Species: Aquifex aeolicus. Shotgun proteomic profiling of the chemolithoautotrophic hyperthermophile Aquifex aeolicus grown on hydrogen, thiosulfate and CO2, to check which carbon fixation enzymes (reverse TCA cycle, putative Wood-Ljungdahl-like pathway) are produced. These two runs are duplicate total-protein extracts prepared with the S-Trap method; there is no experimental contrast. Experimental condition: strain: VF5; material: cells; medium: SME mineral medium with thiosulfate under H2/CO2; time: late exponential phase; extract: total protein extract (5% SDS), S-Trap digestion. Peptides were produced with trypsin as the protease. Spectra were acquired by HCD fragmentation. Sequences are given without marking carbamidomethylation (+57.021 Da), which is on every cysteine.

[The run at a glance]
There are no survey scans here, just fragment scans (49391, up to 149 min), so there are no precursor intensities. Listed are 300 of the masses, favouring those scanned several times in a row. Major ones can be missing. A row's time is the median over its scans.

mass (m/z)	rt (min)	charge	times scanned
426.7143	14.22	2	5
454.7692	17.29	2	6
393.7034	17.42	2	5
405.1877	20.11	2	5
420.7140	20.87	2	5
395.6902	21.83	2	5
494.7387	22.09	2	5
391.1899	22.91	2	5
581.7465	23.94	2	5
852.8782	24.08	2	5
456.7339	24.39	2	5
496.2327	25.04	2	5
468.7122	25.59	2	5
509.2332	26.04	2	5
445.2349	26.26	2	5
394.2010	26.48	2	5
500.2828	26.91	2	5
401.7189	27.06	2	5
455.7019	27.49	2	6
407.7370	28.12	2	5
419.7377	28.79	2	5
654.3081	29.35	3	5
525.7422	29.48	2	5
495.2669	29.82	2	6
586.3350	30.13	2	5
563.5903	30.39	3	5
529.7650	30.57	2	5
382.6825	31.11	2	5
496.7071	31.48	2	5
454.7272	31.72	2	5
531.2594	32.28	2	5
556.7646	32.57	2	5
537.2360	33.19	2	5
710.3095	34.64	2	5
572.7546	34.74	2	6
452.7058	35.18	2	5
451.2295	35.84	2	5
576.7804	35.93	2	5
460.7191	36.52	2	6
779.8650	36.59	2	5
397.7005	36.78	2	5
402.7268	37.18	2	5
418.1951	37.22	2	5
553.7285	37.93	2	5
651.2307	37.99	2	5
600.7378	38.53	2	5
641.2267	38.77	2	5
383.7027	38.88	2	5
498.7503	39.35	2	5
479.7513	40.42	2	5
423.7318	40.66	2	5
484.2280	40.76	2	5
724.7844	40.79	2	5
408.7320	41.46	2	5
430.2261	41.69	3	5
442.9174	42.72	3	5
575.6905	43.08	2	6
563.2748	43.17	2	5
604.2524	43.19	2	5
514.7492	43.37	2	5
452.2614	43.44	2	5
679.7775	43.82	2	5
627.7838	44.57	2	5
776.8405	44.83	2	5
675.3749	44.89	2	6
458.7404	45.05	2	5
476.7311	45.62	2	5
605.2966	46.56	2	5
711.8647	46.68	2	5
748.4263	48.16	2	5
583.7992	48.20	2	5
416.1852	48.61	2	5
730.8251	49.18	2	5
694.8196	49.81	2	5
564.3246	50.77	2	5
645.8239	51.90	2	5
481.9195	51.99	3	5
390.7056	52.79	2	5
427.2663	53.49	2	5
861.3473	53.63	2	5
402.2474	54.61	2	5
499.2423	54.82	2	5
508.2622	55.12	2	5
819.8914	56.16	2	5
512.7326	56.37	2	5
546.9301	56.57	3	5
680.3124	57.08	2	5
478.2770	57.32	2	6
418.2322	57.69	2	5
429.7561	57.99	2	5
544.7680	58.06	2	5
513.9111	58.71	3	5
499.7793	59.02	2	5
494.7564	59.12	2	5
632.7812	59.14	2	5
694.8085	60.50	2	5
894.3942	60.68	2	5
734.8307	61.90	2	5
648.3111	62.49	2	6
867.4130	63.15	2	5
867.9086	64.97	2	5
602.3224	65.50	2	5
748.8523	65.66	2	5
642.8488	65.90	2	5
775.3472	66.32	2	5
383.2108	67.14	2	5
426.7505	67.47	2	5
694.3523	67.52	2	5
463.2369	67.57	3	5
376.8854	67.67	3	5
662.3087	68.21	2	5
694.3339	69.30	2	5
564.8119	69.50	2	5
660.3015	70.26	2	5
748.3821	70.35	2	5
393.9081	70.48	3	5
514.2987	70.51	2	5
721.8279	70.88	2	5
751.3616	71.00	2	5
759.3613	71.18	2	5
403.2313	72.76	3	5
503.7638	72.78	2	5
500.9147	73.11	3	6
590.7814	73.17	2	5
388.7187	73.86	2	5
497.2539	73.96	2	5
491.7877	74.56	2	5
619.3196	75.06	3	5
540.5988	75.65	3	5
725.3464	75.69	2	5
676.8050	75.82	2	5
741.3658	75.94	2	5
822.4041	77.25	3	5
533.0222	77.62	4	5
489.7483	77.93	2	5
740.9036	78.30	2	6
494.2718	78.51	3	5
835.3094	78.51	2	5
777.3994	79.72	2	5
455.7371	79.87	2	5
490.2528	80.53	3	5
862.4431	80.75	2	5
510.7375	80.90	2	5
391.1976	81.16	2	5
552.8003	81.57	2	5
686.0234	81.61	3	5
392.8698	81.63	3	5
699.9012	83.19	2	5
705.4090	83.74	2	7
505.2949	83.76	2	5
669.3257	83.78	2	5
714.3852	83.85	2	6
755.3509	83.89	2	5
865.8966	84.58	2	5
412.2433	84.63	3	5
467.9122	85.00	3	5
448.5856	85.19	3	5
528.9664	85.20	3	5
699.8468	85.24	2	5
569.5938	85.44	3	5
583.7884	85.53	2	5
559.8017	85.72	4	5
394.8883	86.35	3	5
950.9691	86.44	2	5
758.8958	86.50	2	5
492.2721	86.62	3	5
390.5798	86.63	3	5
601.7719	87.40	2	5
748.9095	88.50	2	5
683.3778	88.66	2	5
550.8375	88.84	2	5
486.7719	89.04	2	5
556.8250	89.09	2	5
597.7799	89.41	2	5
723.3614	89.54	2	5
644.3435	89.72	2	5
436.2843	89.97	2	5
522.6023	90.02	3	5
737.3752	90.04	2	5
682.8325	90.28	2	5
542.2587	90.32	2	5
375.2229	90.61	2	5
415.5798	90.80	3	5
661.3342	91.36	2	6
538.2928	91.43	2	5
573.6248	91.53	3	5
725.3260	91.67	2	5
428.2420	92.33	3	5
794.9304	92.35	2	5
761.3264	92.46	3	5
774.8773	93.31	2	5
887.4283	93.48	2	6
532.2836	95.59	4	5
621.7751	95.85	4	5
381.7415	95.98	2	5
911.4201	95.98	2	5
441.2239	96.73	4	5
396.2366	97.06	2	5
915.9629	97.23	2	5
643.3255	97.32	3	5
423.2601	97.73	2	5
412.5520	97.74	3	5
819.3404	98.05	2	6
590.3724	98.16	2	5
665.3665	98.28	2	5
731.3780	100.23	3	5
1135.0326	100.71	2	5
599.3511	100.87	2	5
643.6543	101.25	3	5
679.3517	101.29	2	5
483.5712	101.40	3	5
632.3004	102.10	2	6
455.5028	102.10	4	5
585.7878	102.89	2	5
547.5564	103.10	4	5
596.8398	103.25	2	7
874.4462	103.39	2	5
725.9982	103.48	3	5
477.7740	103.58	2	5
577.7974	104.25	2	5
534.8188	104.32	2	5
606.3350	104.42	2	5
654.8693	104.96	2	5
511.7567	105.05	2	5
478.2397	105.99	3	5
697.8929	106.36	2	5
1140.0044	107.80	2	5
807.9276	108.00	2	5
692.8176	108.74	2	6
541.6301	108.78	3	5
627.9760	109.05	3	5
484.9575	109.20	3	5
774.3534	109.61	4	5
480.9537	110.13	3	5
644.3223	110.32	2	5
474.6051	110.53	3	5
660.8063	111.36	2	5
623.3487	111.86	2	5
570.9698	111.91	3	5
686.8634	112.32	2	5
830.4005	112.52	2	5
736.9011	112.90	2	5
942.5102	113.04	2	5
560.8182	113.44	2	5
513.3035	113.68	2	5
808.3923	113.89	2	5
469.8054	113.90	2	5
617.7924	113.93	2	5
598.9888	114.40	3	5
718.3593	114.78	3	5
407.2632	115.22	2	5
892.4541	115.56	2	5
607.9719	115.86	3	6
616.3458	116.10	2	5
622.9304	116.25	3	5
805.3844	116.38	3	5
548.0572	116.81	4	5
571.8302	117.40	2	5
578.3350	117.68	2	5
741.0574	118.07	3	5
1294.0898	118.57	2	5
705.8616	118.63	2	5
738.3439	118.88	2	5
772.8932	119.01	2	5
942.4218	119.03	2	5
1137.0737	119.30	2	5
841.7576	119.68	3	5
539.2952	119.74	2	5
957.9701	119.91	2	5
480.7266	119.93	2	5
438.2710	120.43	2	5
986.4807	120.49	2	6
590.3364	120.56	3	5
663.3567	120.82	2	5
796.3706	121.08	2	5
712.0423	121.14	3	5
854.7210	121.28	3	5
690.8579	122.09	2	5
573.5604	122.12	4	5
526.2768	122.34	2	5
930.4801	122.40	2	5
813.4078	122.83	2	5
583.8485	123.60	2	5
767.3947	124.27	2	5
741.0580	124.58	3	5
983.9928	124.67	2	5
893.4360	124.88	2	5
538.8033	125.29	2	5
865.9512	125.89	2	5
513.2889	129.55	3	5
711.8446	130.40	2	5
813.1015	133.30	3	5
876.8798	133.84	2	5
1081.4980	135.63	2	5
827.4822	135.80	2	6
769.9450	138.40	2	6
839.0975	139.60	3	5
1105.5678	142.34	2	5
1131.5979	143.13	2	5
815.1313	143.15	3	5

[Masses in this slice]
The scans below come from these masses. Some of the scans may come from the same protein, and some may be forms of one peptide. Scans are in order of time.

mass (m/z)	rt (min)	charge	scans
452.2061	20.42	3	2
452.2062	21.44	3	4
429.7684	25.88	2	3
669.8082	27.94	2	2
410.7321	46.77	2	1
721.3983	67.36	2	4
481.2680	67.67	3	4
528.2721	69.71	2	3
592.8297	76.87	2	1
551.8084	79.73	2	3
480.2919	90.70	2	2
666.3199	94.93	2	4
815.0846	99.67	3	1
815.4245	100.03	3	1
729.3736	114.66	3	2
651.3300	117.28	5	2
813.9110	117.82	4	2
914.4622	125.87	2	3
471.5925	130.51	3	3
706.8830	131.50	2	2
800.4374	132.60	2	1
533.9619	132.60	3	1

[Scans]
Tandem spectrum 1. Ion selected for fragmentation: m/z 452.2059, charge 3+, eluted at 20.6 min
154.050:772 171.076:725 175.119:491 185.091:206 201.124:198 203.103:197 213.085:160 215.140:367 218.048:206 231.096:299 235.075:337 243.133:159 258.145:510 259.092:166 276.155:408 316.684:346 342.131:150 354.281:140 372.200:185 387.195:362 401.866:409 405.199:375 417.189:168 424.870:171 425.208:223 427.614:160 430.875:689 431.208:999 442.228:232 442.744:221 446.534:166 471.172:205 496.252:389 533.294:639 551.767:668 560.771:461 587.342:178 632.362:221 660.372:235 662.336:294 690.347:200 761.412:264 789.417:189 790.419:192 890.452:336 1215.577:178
Peak assignments: 276.155 y2; 405.199 y3; 203.103 y3++; 533.294 y4; 632.362 y5; 316.684 y5++; 761.412 y6; 890.452 y7; 496.252 y8++; 560.771 y9++; 235.075 b2; 258.145 y2-H2O; 372.200 y6-H2O++; 551.767 y9-H2O++; 171.076 b2-CH4SO; 430.875 parent-CH4SO+++; 446.534 parent-NH3+++; 431.208 parent-CH4SO+++ M+1
Peptide: SM[+15.9949]ETEEVKEEK
Posterior probability: 99%
Runners-up: none in contention

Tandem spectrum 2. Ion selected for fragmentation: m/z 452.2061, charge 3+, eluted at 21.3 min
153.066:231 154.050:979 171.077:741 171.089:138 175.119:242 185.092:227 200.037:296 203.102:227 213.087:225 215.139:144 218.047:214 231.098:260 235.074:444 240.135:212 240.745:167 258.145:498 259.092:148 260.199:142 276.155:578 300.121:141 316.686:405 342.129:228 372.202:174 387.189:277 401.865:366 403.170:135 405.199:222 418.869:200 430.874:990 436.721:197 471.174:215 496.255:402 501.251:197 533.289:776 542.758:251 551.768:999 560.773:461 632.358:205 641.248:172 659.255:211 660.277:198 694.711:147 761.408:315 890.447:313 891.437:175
The same precursor as scan 1. Recurring here: that scan's y3++, y4, y5, y5++, y6, y7, y8++ and y9++.
Peak assignments: 276.155 y2; 405.199 y3; 203.102 y3++; 533.289 y4; 632.358 y5; 316.686 y5++; 761.408 y6; 890.447 y7; 496.255 y8++; 560.773 y9++; 235.074 b2; 258.145 y2-H2O; 387.189 y3-H2O; 372.202 y6-H2O++; 436.721 y7-H2O++; 551.768 y9-H2O++; 171.077 b2-CH4SO; 300.121 b3-CH4SO; 659.255 b6-CH4SO; 430.874 parent-CH4SO+++; 213.087 int. ET-H2O; 231.098 int. ET; 259.092 int. EE
Peptide: SM[+15.9949]ETEEVKEEK
Posterior probability: 99%
Runners-up: none in contention

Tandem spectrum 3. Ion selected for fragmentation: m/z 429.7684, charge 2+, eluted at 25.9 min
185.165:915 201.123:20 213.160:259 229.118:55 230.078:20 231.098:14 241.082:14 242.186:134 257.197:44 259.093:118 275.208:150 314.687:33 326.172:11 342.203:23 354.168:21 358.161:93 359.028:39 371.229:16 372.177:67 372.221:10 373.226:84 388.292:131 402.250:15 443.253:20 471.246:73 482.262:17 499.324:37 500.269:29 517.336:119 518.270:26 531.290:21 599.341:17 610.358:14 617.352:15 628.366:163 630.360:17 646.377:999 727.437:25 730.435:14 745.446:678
Peak assignments: 275.208 y2; 388.292 y3; 517.336 y4; 646.377 y5; 745.446 y6; 373.226 y6++; 213.160 b2; 342.203 b3; 471.246 b4; 257.197 y2-H2O; 499.324 y4-H2O; 628.366 y5-H2O; 314.687 y5-H2O++; 727.437 y6-H2O; 185.165 a2; 443.253 a4; 201.123 int. VE-CO; 229.118 int. VE; 231.098 int. EE-CO; 241.082 int. EE-H2O; 242.186 int. LK; 259.093 int. EE; 354.168 int. EEL-H2O; 358.161 int. VEE; 371.229 int. ELK; 372.177 int. EEL; 500.269 int. EELK
Peptide: IVEELKK
Posterior probability: 75%
Runners-up: none in contention

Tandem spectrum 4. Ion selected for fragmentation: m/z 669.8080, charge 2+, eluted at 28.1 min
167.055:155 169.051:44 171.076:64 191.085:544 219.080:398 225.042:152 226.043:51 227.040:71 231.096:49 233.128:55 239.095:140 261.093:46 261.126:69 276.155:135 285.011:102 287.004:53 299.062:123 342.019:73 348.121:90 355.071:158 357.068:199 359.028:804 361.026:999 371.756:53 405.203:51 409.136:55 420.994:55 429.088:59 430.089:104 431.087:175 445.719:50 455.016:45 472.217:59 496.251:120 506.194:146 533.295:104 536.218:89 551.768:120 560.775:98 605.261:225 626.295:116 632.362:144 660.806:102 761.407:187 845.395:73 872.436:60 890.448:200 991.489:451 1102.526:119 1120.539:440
Against scan 1, this peptide measures about 15.99 Da lighter. Recurring here: that scan's y2, y3, y4, y5, y6, y7, y8++ and y9++. Shifted by that mass: that scan's b2 to 219.080.
Peak assignments: 276.155 y2; 405.203 y3; 533.295 y4; 632.362 y5; 761.407 y6; 890.448 y7; 445.719 y7++; 991.489 y8; 496.251 y8++; 1120.539 y9; 560.775 y9++; 626.295 y10++; 219.080 b2; 348.121 b3; 872.436 y7-H2O; 1102.526 y9-H2O; 551.768 y9-H2O++; 191.085 a2; 660.806 parent-H2O++; 231.096 int. ET
Peptide: SMETEEVKEEK
Posterior probability: 99%
Runners-up: none in contention

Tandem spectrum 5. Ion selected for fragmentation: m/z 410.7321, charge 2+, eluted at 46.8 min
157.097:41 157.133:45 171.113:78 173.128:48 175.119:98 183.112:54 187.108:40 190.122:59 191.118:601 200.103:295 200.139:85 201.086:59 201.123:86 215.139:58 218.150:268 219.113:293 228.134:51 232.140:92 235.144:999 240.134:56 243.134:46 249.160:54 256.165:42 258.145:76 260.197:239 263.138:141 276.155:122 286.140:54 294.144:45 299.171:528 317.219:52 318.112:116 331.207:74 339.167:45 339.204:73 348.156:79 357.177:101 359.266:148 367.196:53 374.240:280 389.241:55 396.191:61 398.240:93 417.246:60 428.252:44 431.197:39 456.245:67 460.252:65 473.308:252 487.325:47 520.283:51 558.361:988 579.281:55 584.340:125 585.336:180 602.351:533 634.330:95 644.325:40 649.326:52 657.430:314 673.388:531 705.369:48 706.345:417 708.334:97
Peak assignments: 218.150 y2; 317.219 y3; 374.240 y4; 473.308 y5; 602.351 y6; 673.388 y7; 219.113 b2; 348.156 b3; 200.139 y2-H2O; 201.123 y2-NH3; 584.340 y6-H2O; 191.118 a2; 228.134 int. GVA; 256.165 int. VGV; 286.140 int. EVG; 357.177 int. AEVG
Peptide: FAEVGVAK
Posterior probability: 99%
Runners-up: none in contention

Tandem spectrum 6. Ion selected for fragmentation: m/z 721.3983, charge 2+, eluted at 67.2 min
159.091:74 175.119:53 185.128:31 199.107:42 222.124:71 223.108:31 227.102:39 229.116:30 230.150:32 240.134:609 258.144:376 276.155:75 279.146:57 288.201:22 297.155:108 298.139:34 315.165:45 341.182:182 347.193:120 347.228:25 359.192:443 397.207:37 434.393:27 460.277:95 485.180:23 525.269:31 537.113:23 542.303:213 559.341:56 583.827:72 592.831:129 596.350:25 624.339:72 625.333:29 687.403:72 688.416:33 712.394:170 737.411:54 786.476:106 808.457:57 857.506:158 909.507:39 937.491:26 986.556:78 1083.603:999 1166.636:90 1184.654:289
Peak assignments: 276.155 y2; 347.193 y3; 460.277 y4; 559.341 y5; 687.403 y6; 786.476 y7; 857.506 y8; 986.556 y9; 1083.603 y10; 542.303 y10++; 1184.654 y11; 592.831 y11++; 258.144 b2; 359.192 b3; 1166.636 b11; 583.827 b11++; 240.134 b2-H2O; 341.182 b3-H2O; 230.150 a2; 712.394 parent-H2O++; 185.128 int. LA; 199.107 int. TP; 227.102 int. PE; 298.139 int. PEA; 397.207 int. PEAV; 525.269 int. PEAVQ
Peptide: EKTPEAVQVLAEK
Posterior probability: 99%
Runners-up: none in contention

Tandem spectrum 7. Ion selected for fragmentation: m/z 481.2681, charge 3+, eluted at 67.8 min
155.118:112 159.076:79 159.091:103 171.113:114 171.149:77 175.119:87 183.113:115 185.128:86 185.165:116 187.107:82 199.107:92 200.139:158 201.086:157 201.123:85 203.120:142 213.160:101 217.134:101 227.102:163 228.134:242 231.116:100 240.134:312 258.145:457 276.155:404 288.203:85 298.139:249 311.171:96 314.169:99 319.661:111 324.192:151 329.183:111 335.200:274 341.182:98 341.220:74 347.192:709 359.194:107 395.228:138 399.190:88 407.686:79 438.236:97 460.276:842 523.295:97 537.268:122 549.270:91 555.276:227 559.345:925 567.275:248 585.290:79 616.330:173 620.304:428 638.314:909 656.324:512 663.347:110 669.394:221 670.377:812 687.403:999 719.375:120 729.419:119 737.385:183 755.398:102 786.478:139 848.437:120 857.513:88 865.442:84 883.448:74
Same neutral mass as scan 6, at another charge. The peaks in common include scan 6's b3, y2, y3, y4, y5, y6, y7 and y8.
Peak assignments: 276.155 y2; 347.192 y3; 460.276 y4; 559.345 y5; 687.403 y6; 786.478 y7; 857.513 y8; 258.145 b2; 359.194 b3; 585.290 b5; 656.324 b6; 755.398 b7; 883.448 b8; 329.183 y3-H2O; 669.394 y6-H2O; 670.377 y6-NH3; 335.200 y6-H2O++; 240.134 b2-H2O; 341.182 b3-H2O; 438.236 b4-H2O; 567.275 b5-H2O; 638.314 b6-H2O; 319.661 b6-H2O++; 737.385 b7-H2O; 865.442 b8-H2O; 171.113 int. AV; 185.128 int. LA; 185.165 int. VL-CO; 199.107 int. TP; 200.139 int. VQ-CO; 201.086 int. EA; 213.160 int. VL; 227.102 int. PE; 228.134 int. VQ; 298.139 int. PEA; 314.169 int. LAE; 341.220 int. QVL; 399.190 int. TPEA
Peptide: EKTPEAVQVLAEK
Posterior probability: 99%
Runners-up: none in contention

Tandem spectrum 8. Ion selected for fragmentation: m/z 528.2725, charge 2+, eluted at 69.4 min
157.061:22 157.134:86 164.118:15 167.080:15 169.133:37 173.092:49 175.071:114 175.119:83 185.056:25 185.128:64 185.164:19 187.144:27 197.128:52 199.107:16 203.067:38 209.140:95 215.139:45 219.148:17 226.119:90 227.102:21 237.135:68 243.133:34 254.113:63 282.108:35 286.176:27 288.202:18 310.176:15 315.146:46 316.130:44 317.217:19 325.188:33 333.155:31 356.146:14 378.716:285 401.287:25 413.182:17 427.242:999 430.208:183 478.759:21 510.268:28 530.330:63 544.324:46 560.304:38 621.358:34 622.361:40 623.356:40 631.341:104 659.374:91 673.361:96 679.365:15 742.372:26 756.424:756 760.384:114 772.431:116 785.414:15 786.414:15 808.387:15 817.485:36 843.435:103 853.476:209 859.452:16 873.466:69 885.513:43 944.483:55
Peak assignments: 175.119 y1; 288.202 y2; 401.287 y3; 530.330 y4; 659.374 y5; 756.424 y6; 378.716 y6++; 853.476 y7; 427.242 y7++; 203.067 b2; 185.056 b2-H2O; 282.108 b3-H2O; 175.071 a2; 199.107 int. PE-CO; 215.139 int. EI-CO; 227.102 int. PE; 243.133 int. EI; 356.146 int. PEE; 679.365 int. PPEEII
Peptide: DSPPEEIIR
Posterior probability: 99%
Runners-up: none in contention

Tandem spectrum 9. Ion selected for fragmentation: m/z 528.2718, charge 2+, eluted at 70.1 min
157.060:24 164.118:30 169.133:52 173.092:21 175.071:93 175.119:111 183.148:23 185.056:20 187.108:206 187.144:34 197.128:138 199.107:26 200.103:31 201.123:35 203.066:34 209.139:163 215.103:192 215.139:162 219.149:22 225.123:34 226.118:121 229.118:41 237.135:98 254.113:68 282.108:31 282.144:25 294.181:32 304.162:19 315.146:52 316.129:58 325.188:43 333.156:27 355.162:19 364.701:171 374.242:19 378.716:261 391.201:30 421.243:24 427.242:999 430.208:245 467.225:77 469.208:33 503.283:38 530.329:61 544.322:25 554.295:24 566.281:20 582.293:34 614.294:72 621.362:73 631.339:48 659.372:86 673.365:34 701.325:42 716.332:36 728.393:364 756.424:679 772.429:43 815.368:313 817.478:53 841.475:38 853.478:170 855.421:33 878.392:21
Same precursor as scan 8. The peaks in common include that scan's b2, y1, y4, y5, y6, y6++, y7 and y7++.
Peak assignments: 175.119 y1; 530.329 y4; 659.372 y5; 756.424 y6; 378.716 y6++; 853.478 y7; 427.242 y7++; 203.066 b2; 185.056 b2-H2O; 282.108 b3-H2O; 175.071 a2; 282.144 int. SPP; 566.281 int. PPEEI
Peptide: DSPPEEIIR
Posterior probability: 99%
Runners-up: none in contention

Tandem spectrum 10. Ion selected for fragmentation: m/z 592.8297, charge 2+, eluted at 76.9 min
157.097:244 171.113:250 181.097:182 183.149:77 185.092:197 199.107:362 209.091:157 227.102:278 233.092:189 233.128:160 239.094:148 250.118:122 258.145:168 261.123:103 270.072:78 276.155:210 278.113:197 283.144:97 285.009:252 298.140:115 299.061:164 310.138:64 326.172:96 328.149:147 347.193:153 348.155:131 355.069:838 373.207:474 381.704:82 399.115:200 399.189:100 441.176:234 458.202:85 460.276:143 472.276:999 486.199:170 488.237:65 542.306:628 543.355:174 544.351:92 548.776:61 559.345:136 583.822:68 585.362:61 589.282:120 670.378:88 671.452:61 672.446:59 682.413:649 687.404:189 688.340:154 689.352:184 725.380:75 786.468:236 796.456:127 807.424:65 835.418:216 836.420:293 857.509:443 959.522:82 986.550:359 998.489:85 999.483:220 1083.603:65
Relative to scan 6, this peptide measures about 257.14 Da lighter. The peaks in common include scan 6's y4, y5, y6, y7, y8, y9, y10 and y10++.
Peak assignments: 276.155 y2; 347.193 y3; 460.276 y4; 559.345 y5; 687.404 y6; 786.468 y7; 857.509 y8; 986.550 y9; 1083.603 y10; 542.306 y10++; 199.107 b2; 328.149 b3; 399.189 b4; 725.380 b7; 258.145 y2-H2O; 670.378 y6-NH3; 181.097 b2-H2O; 310.138 b3-H2O; 171.113 a2; 583.822 parent-H2O++; 298.140 int. PEA
Peptide: TPEAVQVLAEK
Posterior probability: 99%
Runners-up: none in contention

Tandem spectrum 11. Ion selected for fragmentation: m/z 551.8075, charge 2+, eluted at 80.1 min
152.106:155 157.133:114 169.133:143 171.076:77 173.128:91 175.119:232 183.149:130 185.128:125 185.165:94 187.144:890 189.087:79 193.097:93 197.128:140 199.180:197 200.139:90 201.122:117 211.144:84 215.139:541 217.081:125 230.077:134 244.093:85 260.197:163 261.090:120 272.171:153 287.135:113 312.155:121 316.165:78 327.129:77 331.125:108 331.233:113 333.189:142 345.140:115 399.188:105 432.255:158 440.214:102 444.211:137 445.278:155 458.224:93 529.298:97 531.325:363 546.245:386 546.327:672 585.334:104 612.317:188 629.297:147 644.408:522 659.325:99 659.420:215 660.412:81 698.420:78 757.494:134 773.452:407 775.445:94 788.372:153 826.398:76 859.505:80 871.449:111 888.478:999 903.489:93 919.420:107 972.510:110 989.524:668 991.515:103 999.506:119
Peak assignments: 260.197 y2; 331.233 y3; 445.278 y4; 546.327 y5; 773.452 y7; 888.478 y8; 989.524 y9; 215.139 b2; 444.211 b4; 529.298 y5-NH3; 871.449 y8-NH3; 972.510 y9-NH3; 197.128 b2-H2O; 312.155 b3-H2O; 826.398 b8-NH3; 187.144 a2; 157.133 int. AL-CO; 185.128 int. AL; 189.087 int. TD-CO; 217.081 int. TD; 230.077 int. DN; 287.135 int. TNA; 331.125 int. TDN
Peptide: LTDNITNALK
Posterior probability: 99%
Runners-up: none in contention

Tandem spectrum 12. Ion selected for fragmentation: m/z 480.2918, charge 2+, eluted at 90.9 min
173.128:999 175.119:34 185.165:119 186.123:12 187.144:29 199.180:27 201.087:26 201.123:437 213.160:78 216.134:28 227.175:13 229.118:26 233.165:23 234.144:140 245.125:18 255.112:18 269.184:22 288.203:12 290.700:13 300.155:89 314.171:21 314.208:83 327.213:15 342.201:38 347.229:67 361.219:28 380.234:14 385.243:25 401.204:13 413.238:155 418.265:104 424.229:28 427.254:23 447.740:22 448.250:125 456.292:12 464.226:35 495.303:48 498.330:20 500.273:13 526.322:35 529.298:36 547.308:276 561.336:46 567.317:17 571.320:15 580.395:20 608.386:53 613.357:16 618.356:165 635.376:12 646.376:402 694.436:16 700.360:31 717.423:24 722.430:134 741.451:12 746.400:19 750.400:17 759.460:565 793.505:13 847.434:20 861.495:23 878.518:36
Peak assignments: 234.144 y2; 347.229 y3; 418.265 y4; 547.308 y5; 646.376 y6; 759.460 y7; 380.234 y7++; 201.123 b2; 314.208 b3; 613.357 b6; 216.134 y2-H2O; 529.298 y5-H2O; 741.451 y7-H2O; 173.128 a2; 185.165 int. LV-CO; 199.180 int. LL-CO; 201.087 int. EA; 213.160 int. LV; 227.175 int. LL; 229.118 int. VE; 300.155 int. VEA; 314.171 int. EAI; 342.201 int. LVE; 401.204 int. EAIS; 413.238 int. LVEA
Peptide: SLLVEAISK
Posterior probability: 99%
Runners-up: none in contention

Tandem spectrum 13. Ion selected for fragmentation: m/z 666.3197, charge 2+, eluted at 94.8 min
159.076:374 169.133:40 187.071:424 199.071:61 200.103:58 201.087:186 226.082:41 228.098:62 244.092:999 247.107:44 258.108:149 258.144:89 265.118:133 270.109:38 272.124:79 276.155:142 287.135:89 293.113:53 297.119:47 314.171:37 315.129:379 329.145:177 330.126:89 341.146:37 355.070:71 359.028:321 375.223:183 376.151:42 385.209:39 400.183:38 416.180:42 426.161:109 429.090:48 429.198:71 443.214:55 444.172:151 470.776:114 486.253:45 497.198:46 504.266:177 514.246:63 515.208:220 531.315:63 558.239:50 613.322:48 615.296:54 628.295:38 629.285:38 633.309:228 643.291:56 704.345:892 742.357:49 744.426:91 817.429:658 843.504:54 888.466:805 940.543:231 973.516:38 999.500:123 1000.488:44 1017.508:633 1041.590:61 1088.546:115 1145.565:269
Peak assignments: 276.155 y2; 375.223 y3; 504.266 y4; 633.309 y5; 704.345 y6; 817.429 y7; 888.466 y8; 1017.508 y9; 1088.546 y10; 1145.565 y11; 187.071 b2; 244.092 b3; 315.129 b4; 444.172 b5; 515.208 b6; 628.295 b7; 258.144 y2-H2O; 486.253 y4-H2O; 615.296 y5-H2O; 999.500 y9-H2O; 1000.488 y9-NH3; 226.082 b3-H2O; 297.119 b4-H2O; 426.161 b5-H2O; 497.198 b6-H2O; 159.076 a2; 287.135 a4; 416.180 a5; 200.103 int. AGA; 201.087 int. AE; 258.108 int. GAE; 272.124 int. AEA; 314.171 int. EAI; 329.145 int. AGAE; 330.126 int. AEE; 385.209 int. AEAI; 429.198 int. AEEV; 443.214 int. IAEE
Peptide: DAGAEAIAEEVEK
Posterior probability: 99%
Runners-up: none in contention

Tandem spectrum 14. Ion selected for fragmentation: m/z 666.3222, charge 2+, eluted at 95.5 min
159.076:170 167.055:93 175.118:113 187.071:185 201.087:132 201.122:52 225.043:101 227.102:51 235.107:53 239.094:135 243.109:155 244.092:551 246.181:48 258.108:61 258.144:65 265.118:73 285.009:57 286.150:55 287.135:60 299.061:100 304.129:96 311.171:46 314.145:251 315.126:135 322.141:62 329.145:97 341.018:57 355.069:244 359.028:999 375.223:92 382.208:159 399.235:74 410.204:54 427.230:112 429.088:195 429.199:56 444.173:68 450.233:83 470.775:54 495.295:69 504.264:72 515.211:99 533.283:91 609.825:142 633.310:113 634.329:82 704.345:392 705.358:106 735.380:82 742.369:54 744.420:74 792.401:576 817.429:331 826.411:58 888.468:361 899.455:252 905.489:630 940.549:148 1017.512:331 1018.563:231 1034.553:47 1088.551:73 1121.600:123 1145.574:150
Same precursor as scan 13. Shared peaks include that scan's y4, y5, y6, y7, y8, y9, y10 and y11.
Peak assignments: 375.223 y3; 504.264 y4; 633.310 y5; 704.345 y6; 817.429 y7; 888.468 y8; 1017.512 y9; 1088.551 y10; 1145.574 y11; 187.071 b2; 244.092 b3; 315.126 b4; 444.173 b5; 515.211 b6; 258.144 y2-H2O; 159.076 a2; 287.135 a4; 258.108 int. GAE; 329.145 int. AGAE; 429.199 int. AEEV
Peptide: DAGAEAIAEEVEK
Posterior probability: 99%
Runners-up: none in contention

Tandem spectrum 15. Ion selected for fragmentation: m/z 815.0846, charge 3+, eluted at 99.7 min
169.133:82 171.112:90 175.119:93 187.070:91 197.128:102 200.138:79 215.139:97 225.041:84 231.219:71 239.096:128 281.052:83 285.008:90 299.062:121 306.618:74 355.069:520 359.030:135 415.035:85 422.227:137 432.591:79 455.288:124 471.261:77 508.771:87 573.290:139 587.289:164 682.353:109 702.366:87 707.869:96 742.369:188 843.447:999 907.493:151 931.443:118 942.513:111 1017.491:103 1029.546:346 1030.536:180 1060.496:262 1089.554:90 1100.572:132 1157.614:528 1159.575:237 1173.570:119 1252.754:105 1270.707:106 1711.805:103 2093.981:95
Peak assignments: 843.447 y7; 422.227 y7++; 942.513 y8; 1029.546 y9; 1100.572 y10; 1157.614 y11; 1270.707 y12; 931.443 b8; 1173.570 b10; 587.289 b10++; 707.869 b13++; 742.369 b14-H2O++; 169.133 int. VP-CO; 197.128 int. VP
Peptide: KEETKEEGIEIGASVPVEEELK
Posterior probability: 90%
Runners-up: none in contention

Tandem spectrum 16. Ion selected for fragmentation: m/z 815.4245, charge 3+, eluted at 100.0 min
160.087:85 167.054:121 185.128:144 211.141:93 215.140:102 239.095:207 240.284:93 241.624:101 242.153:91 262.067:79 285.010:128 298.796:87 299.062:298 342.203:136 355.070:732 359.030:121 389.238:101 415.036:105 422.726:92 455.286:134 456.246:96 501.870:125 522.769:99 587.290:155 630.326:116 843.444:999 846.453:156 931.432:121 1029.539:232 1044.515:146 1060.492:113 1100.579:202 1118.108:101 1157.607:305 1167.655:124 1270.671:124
Peak assignments: 389.238 y3; 843.444 y7; 1029.539 y9; 1100.579 y10; 1157.607 y11; 1270.671 y12; 931.432 b8; 1044.515 b9; 522.769 b9++; 587.290 b10++
Peptide: KEETKEEGIEIGASVPVEEELK isolated at M+1
Posterior probability: 90%
Runners-up: none in contention

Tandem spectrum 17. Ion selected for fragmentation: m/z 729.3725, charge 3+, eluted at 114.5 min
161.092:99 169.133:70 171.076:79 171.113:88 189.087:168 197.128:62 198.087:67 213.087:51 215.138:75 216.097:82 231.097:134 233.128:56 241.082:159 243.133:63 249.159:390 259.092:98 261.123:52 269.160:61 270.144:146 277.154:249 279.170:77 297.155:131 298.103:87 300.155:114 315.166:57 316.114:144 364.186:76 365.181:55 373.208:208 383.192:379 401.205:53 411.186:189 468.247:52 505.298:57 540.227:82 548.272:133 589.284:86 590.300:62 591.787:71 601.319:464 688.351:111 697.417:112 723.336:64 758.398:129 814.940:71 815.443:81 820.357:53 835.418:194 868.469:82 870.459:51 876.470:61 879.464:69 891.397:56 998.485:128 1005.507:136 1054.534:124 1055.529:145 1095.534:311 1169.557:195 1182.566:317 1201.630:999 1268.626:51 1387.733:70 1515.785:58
Peak assignments: 505.298 y4; 876.470 y7; 1005.507 y8; 1201.630 y10; 601.319 y10++; 1387.733 y12; 1515.785 y14; 758.398 y14++; 814.940 y15++; 879.464 y16++; 259.092 b2; 316.114 b3; 870.459 y16-H2O++; 241.082 b2-H2O; 298.103 b3-H2O; 411.186 b4-H2O; 540.227 b5-H2O; 231.097 a2; 198.087 int. GAS-H2O; 216.097 int. GAS; 300.155 int. EGI; 315.166 int. GASV; 815.443 y15++ M+1
Peptide: EEGIEIGASVPVEEELKTEK
Posterior probability: 99%
Runners-up: none in contention

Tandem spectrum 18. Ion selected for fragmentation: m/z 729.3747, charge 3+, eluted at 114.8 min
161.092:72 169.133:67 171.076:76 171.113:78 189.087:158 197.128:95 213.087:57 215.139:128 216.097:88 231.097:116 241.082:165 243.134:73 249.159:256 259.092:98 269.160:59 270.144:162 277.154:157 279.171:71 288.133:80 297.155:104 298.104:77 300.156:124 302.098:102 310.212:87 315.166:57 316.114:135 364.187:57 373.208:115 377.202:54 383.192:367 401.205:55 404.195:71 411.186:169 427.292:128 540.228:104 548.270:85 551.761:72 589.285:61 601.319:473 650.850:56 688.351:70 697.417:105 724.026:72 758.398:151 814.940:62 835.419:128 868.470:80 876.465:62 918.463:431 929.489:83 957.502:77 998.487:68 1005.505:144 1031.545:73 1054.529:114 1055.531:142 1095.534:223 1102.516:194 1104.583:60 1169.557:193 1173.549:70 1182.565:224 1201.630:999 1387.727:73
Same precursor as scan 17 and at about the same time. Recurring here: that scan's b3, y7, y8, y10, y10++, y12, y14++ and y15++.
Peak assignments: 377.202 y3; 876.465 y7; 1005.505 y8; 1104.583 y9; 1201.630 y10; 601.319 y10++; 650.850 y11++; 1387.727 y12; 758.398 y14++; 814.940 y15++; 259.092 b2; 316.114 b3; 241.082 b2-H2O; 298.104 b3-H2O; 411.186 b4-H2O; 540.228 b5-H2O; 231.097 a2; 216.097 int. GAS; 300.156 int. EGI; 315.166 int. GASV
Peptide: EEGIEIGASVPVEEELKTEK
Posterior probability: 99%
Runners-up: none in contention

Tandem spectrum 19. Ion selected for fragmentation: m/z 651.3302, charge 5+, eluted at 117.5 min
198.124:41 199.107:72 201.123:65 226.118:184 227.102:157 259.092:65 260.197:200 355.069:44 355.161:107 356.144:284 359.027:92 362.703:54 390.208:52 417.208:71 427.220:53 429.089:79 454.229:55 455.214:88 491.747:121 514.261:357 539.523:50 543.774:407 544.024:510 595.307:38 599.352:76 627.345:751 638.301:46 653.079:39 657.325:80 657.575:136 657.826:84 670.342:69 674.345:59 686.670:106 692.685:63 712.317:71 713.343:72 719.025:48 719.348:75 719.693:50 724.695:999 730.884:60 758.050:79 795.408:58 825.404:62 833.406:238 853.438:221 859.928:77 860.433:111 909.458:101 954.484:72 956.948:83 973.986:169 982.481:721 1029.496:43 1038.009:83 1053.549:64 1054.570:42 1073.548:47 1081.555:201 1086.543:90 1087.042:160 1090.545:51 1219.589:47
Peak assignments: 260.197 y2; 833.406 y7; 417.208 y7++; 1090.545 y9; 1219.589 y10; 674.345 y11++; 730.884 y12++; 795.408 y13++; 859.928 y14++; 909.458 y15++; 973.986 y16++; 1038.009 y17++; 1086.543 y18++; 724.695 y18+++; 514.261 b4; 627.345 b5; 362.703 b6++; 853.438 b7; 427.220 b7++; 982.481 b8; 491.747 b8++; 1081.555 b9; 1029.496 y17-NH3++; 599.352 a5; 954.484 a8; 198.124 int. PQ-CO; 199.107 int. PE-CO; 226.118 int. PQ; 227.102 int. PE; 259.092 int. EE; 355.161 int. PQE; 356.144 int. PEE; 454.229 int. EVPQ; 455.214 int. PEEV; 712.317 int. PQEVEE; 860.433 y14++ M+1; 1087.042 y18++ M+1
Peptide: VREEIPEEVPQEVEEIKEEKPEMSEIK
Posterior probability: 99%
Runners-up: none in contention

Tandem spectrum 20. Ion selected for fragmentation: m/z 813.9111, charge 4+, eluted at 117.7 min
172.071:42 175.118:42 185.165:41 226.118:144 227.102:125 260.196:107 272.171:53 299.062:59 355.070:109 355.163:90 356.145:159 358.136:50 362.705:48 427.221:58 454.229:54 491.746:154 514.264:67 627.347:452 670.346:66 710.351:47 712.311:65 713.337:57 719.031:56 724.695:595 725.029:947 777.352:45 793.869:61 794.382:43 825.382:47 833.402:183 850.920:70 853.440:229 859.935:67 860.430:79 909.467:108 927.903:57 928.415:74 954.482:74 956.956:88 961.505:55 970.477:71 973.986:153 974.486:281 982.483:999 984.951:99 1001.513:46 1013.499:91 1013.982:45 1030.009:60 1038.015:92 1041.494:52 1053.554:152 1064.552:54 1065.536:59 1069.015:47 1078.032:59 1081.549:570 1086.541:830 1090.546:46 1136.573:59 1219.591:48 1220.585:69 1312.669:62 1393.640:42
Same neutral mass as scan 19, at another charge and at about the same time. Shared peaks include scan 19's y9, y10, y14++, y15++, y16++, y17++, y18++ and y18+++.
Peak assignments: 260.196 y2; 833.402 y7; 961.505 y8; 1090.546 y9; 1219.591 y10; 859.935 y14++; 909.467 y15++; 973.986 y16++; 1038.015 y17++; 1086.541 y18++; 724.695 y18+++; 514.264 b4; 627.347 b5; 362.705 b6++; 853.440 b7; 427.221 b7++; 982.483 b8; 491.746 b8++; 1081.549 b9; 850.920 y14-H2O++; 1078.032 y18-NH3++; 1053.554 a9; 226.118 int. PQ; 227.102 int. PE; 355.163 int. PQE; 356.145 int. PEE; 454.229 int. EVPQ; 712.311 int. PQEVEE; 725.029 y18+++ M+1; 860.430 y14++ M+1; 974.486 y16++ M+1; 1220.585 y10 M+1
Peptide: VREEIPEEVPQEVEEIKEEKPEMSEIK
Posterior probability: 99%
Runners-up: none in contention

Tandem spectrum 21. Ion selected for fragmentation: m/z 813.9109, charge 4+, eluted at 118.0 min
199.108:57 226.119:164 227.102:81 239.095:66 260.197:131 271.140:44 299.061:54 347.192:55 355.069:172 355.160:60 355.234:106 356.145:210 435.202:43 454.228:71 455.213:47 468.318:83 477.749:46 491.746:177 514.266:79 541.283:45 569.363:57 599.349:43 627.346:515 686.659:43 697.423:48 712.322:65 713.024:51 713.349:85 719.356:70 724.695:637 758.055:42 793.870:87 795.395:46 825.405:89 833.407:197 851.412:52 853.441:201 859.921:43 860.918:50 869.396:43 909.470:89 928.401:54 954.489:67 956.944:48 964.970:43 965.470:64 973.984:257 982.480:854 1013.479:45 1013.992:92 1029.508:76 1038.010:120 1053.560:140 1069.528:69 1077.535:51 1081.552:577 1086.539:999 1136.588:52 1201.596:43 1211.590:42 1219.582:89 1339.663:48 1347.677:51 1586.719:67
Same neutral mass as scan 19, in a different charge state. Shared peaks include that scan's y7, y10, y14++, y15++, y16++, y17++, y18++ and y18+++.
Peak assignments: 260.197 y2; 833.407 y7; 1219.582 y10; 1347.677 y11; 859.921 y14++; 909.470 y15++; 973.984 y16++; 1038.010 y17++; 1086.539 y18++; 724.695 y18+++; 514.266 b4; 627.346 b5; 853.441 b7; 982.480 b8; 491.746 b8++; 1081.552 b9; 541.283 b9++; 851.412 y14-NH3++; 964.970 y16-H2O++; 1029.508 y17-NH3++; 1077.535 y18-H2O++; 599.349 a5; 954.489 a8; 1053.560 a9; 199.108 int. PE-CO; 226.119 int. PQ; 227.102 int. PE; 355.160 int. PQE; 356.145 int. PEE; 454.228 int. EVPQ; 455.213 int. PEEV; 965.470 y16-H2O++ M+1
Peptide: VREEIPEEVPQEVEEIKEEKPEMSEIK
Posterior probability: 99%
Runners-up: none in contention

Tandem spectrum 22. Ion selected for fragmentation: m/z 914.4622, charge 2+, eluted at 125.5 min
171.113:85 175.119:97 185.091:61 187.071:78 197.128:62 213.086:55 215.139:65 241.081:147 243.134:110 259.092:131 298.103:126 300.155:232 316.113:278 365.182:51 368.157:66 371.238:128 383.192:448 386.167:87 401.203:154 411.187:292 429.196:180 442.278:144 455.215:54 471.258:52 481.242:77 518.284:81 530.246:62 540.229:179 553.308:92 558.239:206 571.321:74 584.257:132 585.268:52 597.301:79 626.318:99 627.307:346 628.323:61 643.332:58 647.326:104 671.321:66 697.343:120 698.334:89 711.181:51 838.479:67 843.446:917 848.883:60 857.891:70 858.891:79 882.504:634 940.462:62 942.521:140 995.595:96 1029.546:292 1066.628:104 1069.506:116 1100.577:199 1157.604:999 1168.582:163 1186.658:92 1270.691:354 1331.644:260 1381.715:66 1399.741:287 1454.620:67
Against scan 17, the neutral mass is about 358.19 Da lighter. The peaks in common include scan 17's b2 and b3. Moved by the same mass: scan 17's y7 to 518.284 (y4 here), y8 to 647.326 (y5 here), y10 to 843.446 (y7 here), y12 to 1029.546 (y9 here), y14 to 1157.604 (y11 here).
Peak assignments: 518.284 y4; 647.326 y5; 843.446 y7; 942.521 y8; 1029.546 y9; 1100.577 y10; 1157.604 y11; 1270.691 y12; 1399.741 y13; 259.092 b2; 316.113 b3; 429.196 b4; 558.239 b5; 671.321 b6; 1381.715 y13-H2O; 241.081 b2-H2O; 298.103 b3-H2O; 411.187 b4-H2O; 540.229 b5-H2O; 401.203 a4; 530.246 a5; 643.332 a6; 171.113 int. GI; 187.071 int. EG; 197.128 int. VP; 215.139 int. IE-CO; 243.134 int. IE; 300.155 int. EGI; 455.215 int. PVEE; 584.257 int. PVEEE; 697.343 int. PVEEEL
Peptide: EEGIEIGASVPVEEELK
Posterior probability: 99%
Runners-up: none in contention
Probable co-eluting peptide: SPNSLYVEELATYSEK, 2+, precursor 915.44. Ions: 185.091 b2; 386.167 b4; 698.334 y6; 940.462 y8; 1069.506 y9; 1331.644 y11

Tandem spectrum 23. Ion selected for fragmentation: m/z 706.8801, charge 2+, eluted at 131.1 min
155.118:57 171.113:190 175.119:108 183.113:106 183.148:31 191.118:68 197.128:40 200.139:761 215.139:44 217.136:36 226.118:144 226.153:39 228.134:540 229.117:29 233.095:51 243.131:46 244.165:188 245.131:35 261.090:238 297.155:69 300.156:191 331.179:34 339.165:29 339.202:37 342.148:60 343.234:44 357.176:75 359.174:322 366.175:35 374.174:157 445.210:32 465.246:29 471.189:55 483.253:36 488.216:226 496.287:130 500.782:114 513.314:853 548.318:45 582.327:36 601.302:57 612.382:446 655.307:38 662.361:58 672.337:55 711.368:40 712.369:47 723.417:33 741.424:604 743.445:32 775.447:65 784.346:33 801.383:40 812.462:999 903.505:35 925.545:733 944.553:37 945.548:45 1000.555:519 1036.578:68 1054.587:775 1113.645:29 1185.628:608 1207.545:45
Peak assignments: 175.119 y1; 513.314 y4; 612.382 y5; 741.424 y6; 812.462 y7; 925.545 y8; 1054.587 y9; 1185.628 y10; 228.134 b2; 359.174 b3; 488.216 b4; 601.302 b5; 672.337 b6; 801.383 b7; 496.287 y4-NH3; 723.417 y6-H2O; 1036.578 y9-H2O; 342.148 b3-NH3; 471.189 b4-NH3; 655.307 b6-NH3; 784.346 b7-NH3; 200.139 a2; 331.179 a3; 197.128 int. VP; 215.139 int. EL-CO; 217.136 int. LM-CO; 226.118 int. PQ; 229.117 int. EV; 233.095 int. ME-CO; 243.131 int. EL; 245.131 int. LM; 261.090 int. ME; 300.156 int. AEV; 339.202 int. PQL; 374.174 int. LME; 445.210 int. MELA
Peptide: NLMELAEVPQLR
Posterior probability: 99%
Runners-up: none in contention

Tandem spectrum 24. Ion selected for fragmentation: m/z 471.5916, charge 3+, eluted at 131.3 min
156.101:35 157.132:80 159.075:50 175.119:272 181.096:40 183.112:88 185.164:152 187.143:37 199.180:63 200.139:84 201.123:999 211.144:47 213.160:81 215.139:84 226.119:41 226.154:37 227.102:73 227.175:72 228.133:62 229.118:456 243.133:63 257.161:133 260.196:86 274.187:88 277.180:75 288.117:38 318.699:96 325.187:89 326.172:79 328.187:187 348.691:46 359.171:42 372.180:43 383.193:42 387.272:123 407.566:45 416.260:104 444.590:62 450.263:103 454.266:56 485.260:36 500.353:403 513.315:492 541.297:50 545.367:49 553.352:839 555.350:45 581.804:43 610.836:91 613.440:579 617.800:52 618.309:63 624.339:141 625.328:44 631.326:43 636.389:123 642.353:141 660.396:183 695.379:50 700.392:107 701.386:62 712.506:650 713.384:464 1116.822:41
Peak assignments: 175.119 y1; 416.260 y3; 513.315 y4; 257.161 y4++; 228.133 b2; 359.171 b3; 454.266 y8-H2O++; 200.139 a2
Peptide: NLMELAEVPQLR
Posterior probability: 45%
Runners-up: NLMELAVEPQLR (prob. 40%)
Two adjacent residues could be the other way round.

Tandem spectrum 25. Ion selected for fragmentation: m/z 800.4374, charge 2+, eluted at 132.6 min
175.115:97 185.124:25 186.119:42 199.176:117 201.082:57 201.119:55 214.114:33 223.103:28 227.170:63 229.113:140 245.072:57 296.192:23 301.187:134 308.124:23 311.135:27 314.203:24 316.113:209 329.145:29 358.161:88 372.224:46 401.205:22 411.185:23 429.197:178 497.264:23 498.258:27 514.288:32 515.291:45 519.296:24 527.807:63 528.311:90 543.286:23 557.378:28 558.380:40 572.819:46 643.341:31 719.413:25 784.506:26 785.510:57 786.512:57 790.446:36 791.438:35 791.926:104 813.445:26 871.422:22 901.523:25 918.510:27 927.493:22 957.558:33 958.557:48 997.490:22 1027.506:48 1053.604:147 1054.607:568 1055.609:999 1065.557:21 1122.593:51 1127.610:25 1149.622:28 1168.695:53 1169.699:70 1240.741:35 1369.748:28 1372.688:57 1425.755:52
Peak assignments: 543.286 b5; 1054.607 b9; 527.807 b9++; 1369.748 y11-NH3; 519.296 b9-NH3++; 515.291 a5
Peptide: NVLESIIREEIER
Posterior probability: 55%
Runners-up: IISYGFQASLFAPGK isolated at M+1 (prob. 15%)
The fragments do not clearly separate these candidates.

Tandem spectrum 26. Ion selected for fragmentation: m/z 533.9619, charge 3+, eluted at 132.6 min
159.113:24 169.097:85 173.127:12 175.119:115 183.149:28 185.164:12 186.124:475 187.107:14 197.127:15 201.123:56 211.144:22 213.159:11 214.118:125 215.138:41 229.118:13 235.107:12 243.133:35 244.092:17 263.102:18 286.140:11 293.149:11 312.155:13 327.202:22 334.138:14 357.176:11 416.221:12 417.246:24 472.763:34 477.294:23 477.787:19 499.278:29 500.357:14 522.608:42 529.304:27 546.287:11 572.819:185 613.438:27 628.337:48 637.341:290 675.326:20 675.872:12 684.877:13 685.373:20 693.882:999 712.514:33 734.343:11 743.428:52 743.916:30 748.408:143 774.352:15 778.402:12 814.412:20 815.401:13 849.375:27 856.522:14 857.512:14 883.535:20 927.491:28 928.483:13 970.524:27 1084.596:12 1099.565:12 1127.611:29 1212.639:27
Peak assignments: 175.119 y1; 417.246 y3; 546.287 y4; 675.326 y5; 416.221 y6++; 472.763 y7++; 529.304 y8++; 572.819 y9++; 637.341 y10++; 693.882 y11++; 214.118 b2; 327.202 b3; 814.412 y6-NH3; 927.491 y7-NH3; 1127.611 y9-NH3; 628.337 y10-H2O++; 684.877 y11-H2O++; 685.373 y11-NH3++; 186.124 a2; 173.127 int. SI-CO; 185.164 int. VL-CO; 201.123 int. SI; 213.159 int. VL; 215.138 int. LE-CO; 243.133 int. LE
Peptide: NVLESIIREEIER
Posterior probability: 99%
Runners-up: none in contention

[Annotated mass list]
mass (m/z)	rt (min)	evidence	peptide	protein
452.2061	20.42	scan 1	SM[+15.9949]ETEEVKEEK	aq_1873
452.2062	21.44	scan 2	SM[+15.9949]ETEEVKEEK	aq_1873
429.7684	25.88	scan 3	IVEELKK (uncertain)	-
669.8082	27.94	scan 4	SMETEEVKEEK	aq_1873
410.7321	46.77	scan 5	FAEVGVAK	aq_1873
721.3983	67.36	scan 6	EKTPEAVQVLAEK	aq_1873
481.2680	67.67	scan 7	EKTPEAVQVLAEK	aq_1873
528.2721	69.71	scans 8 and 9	DSPPEEIIR	aq_1873
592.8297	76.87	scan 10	TPEAVQVLAEK	aq_1873
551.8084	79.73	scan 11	LTDNITNALK	aq_1873
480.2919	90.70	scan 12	SLLVEAISK	aq_1873
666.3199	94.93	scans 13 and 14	DAGAEAIAEEVEK	aq_1873
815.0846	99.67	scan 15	KEETKEEGIEIGASVPVEEELK	aq_1873
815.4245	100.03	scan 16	KEETKEEGIEIGASVPVEEELK isolated at M+1	aq_1873
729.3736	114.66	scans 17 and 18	EEGIEIGASVPVEEELKTEK	aq_1873
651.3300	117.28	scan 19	VREEIPEEVPQEVEEIKEEKPEMSEIK	aq_1873
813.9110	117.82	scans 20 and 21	VREEIPEEVPQEVEEIKEEKPEMSEIK	aq_1873
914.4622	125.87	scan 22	EEGIEIGASVPVEEELK	aq_1873
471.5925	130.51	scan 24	NLMELAEVPQLR (only a guess)	aq_1873, if the peptide is right
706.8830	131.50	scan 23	NLMELAEVPQLR	aq_1873
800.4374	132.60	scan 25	NVLESIIREEIER (uncertain)	aq_1873, if the peptide is right
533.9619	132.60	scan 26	NVLESIIREEIER	aq_1873

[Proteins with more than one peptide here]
- Scans 1, 2, 4, 5, 6, 7, 8, 9, 10, 11, 12, 13, 14, 15, 16, 17, 18, 19, 20, 21, 22, 23 and 26: 14 peptides of Uncharacterized protein aq_1873 (aq_1873, O67720). These scans cover residues 98-106, 113-137, 161-170, 207-218, 248-260, 272-309, 319-331, 340-348, 367-379 and 381-388 of its 407 residues. Scans 24 and 25 may belong here too.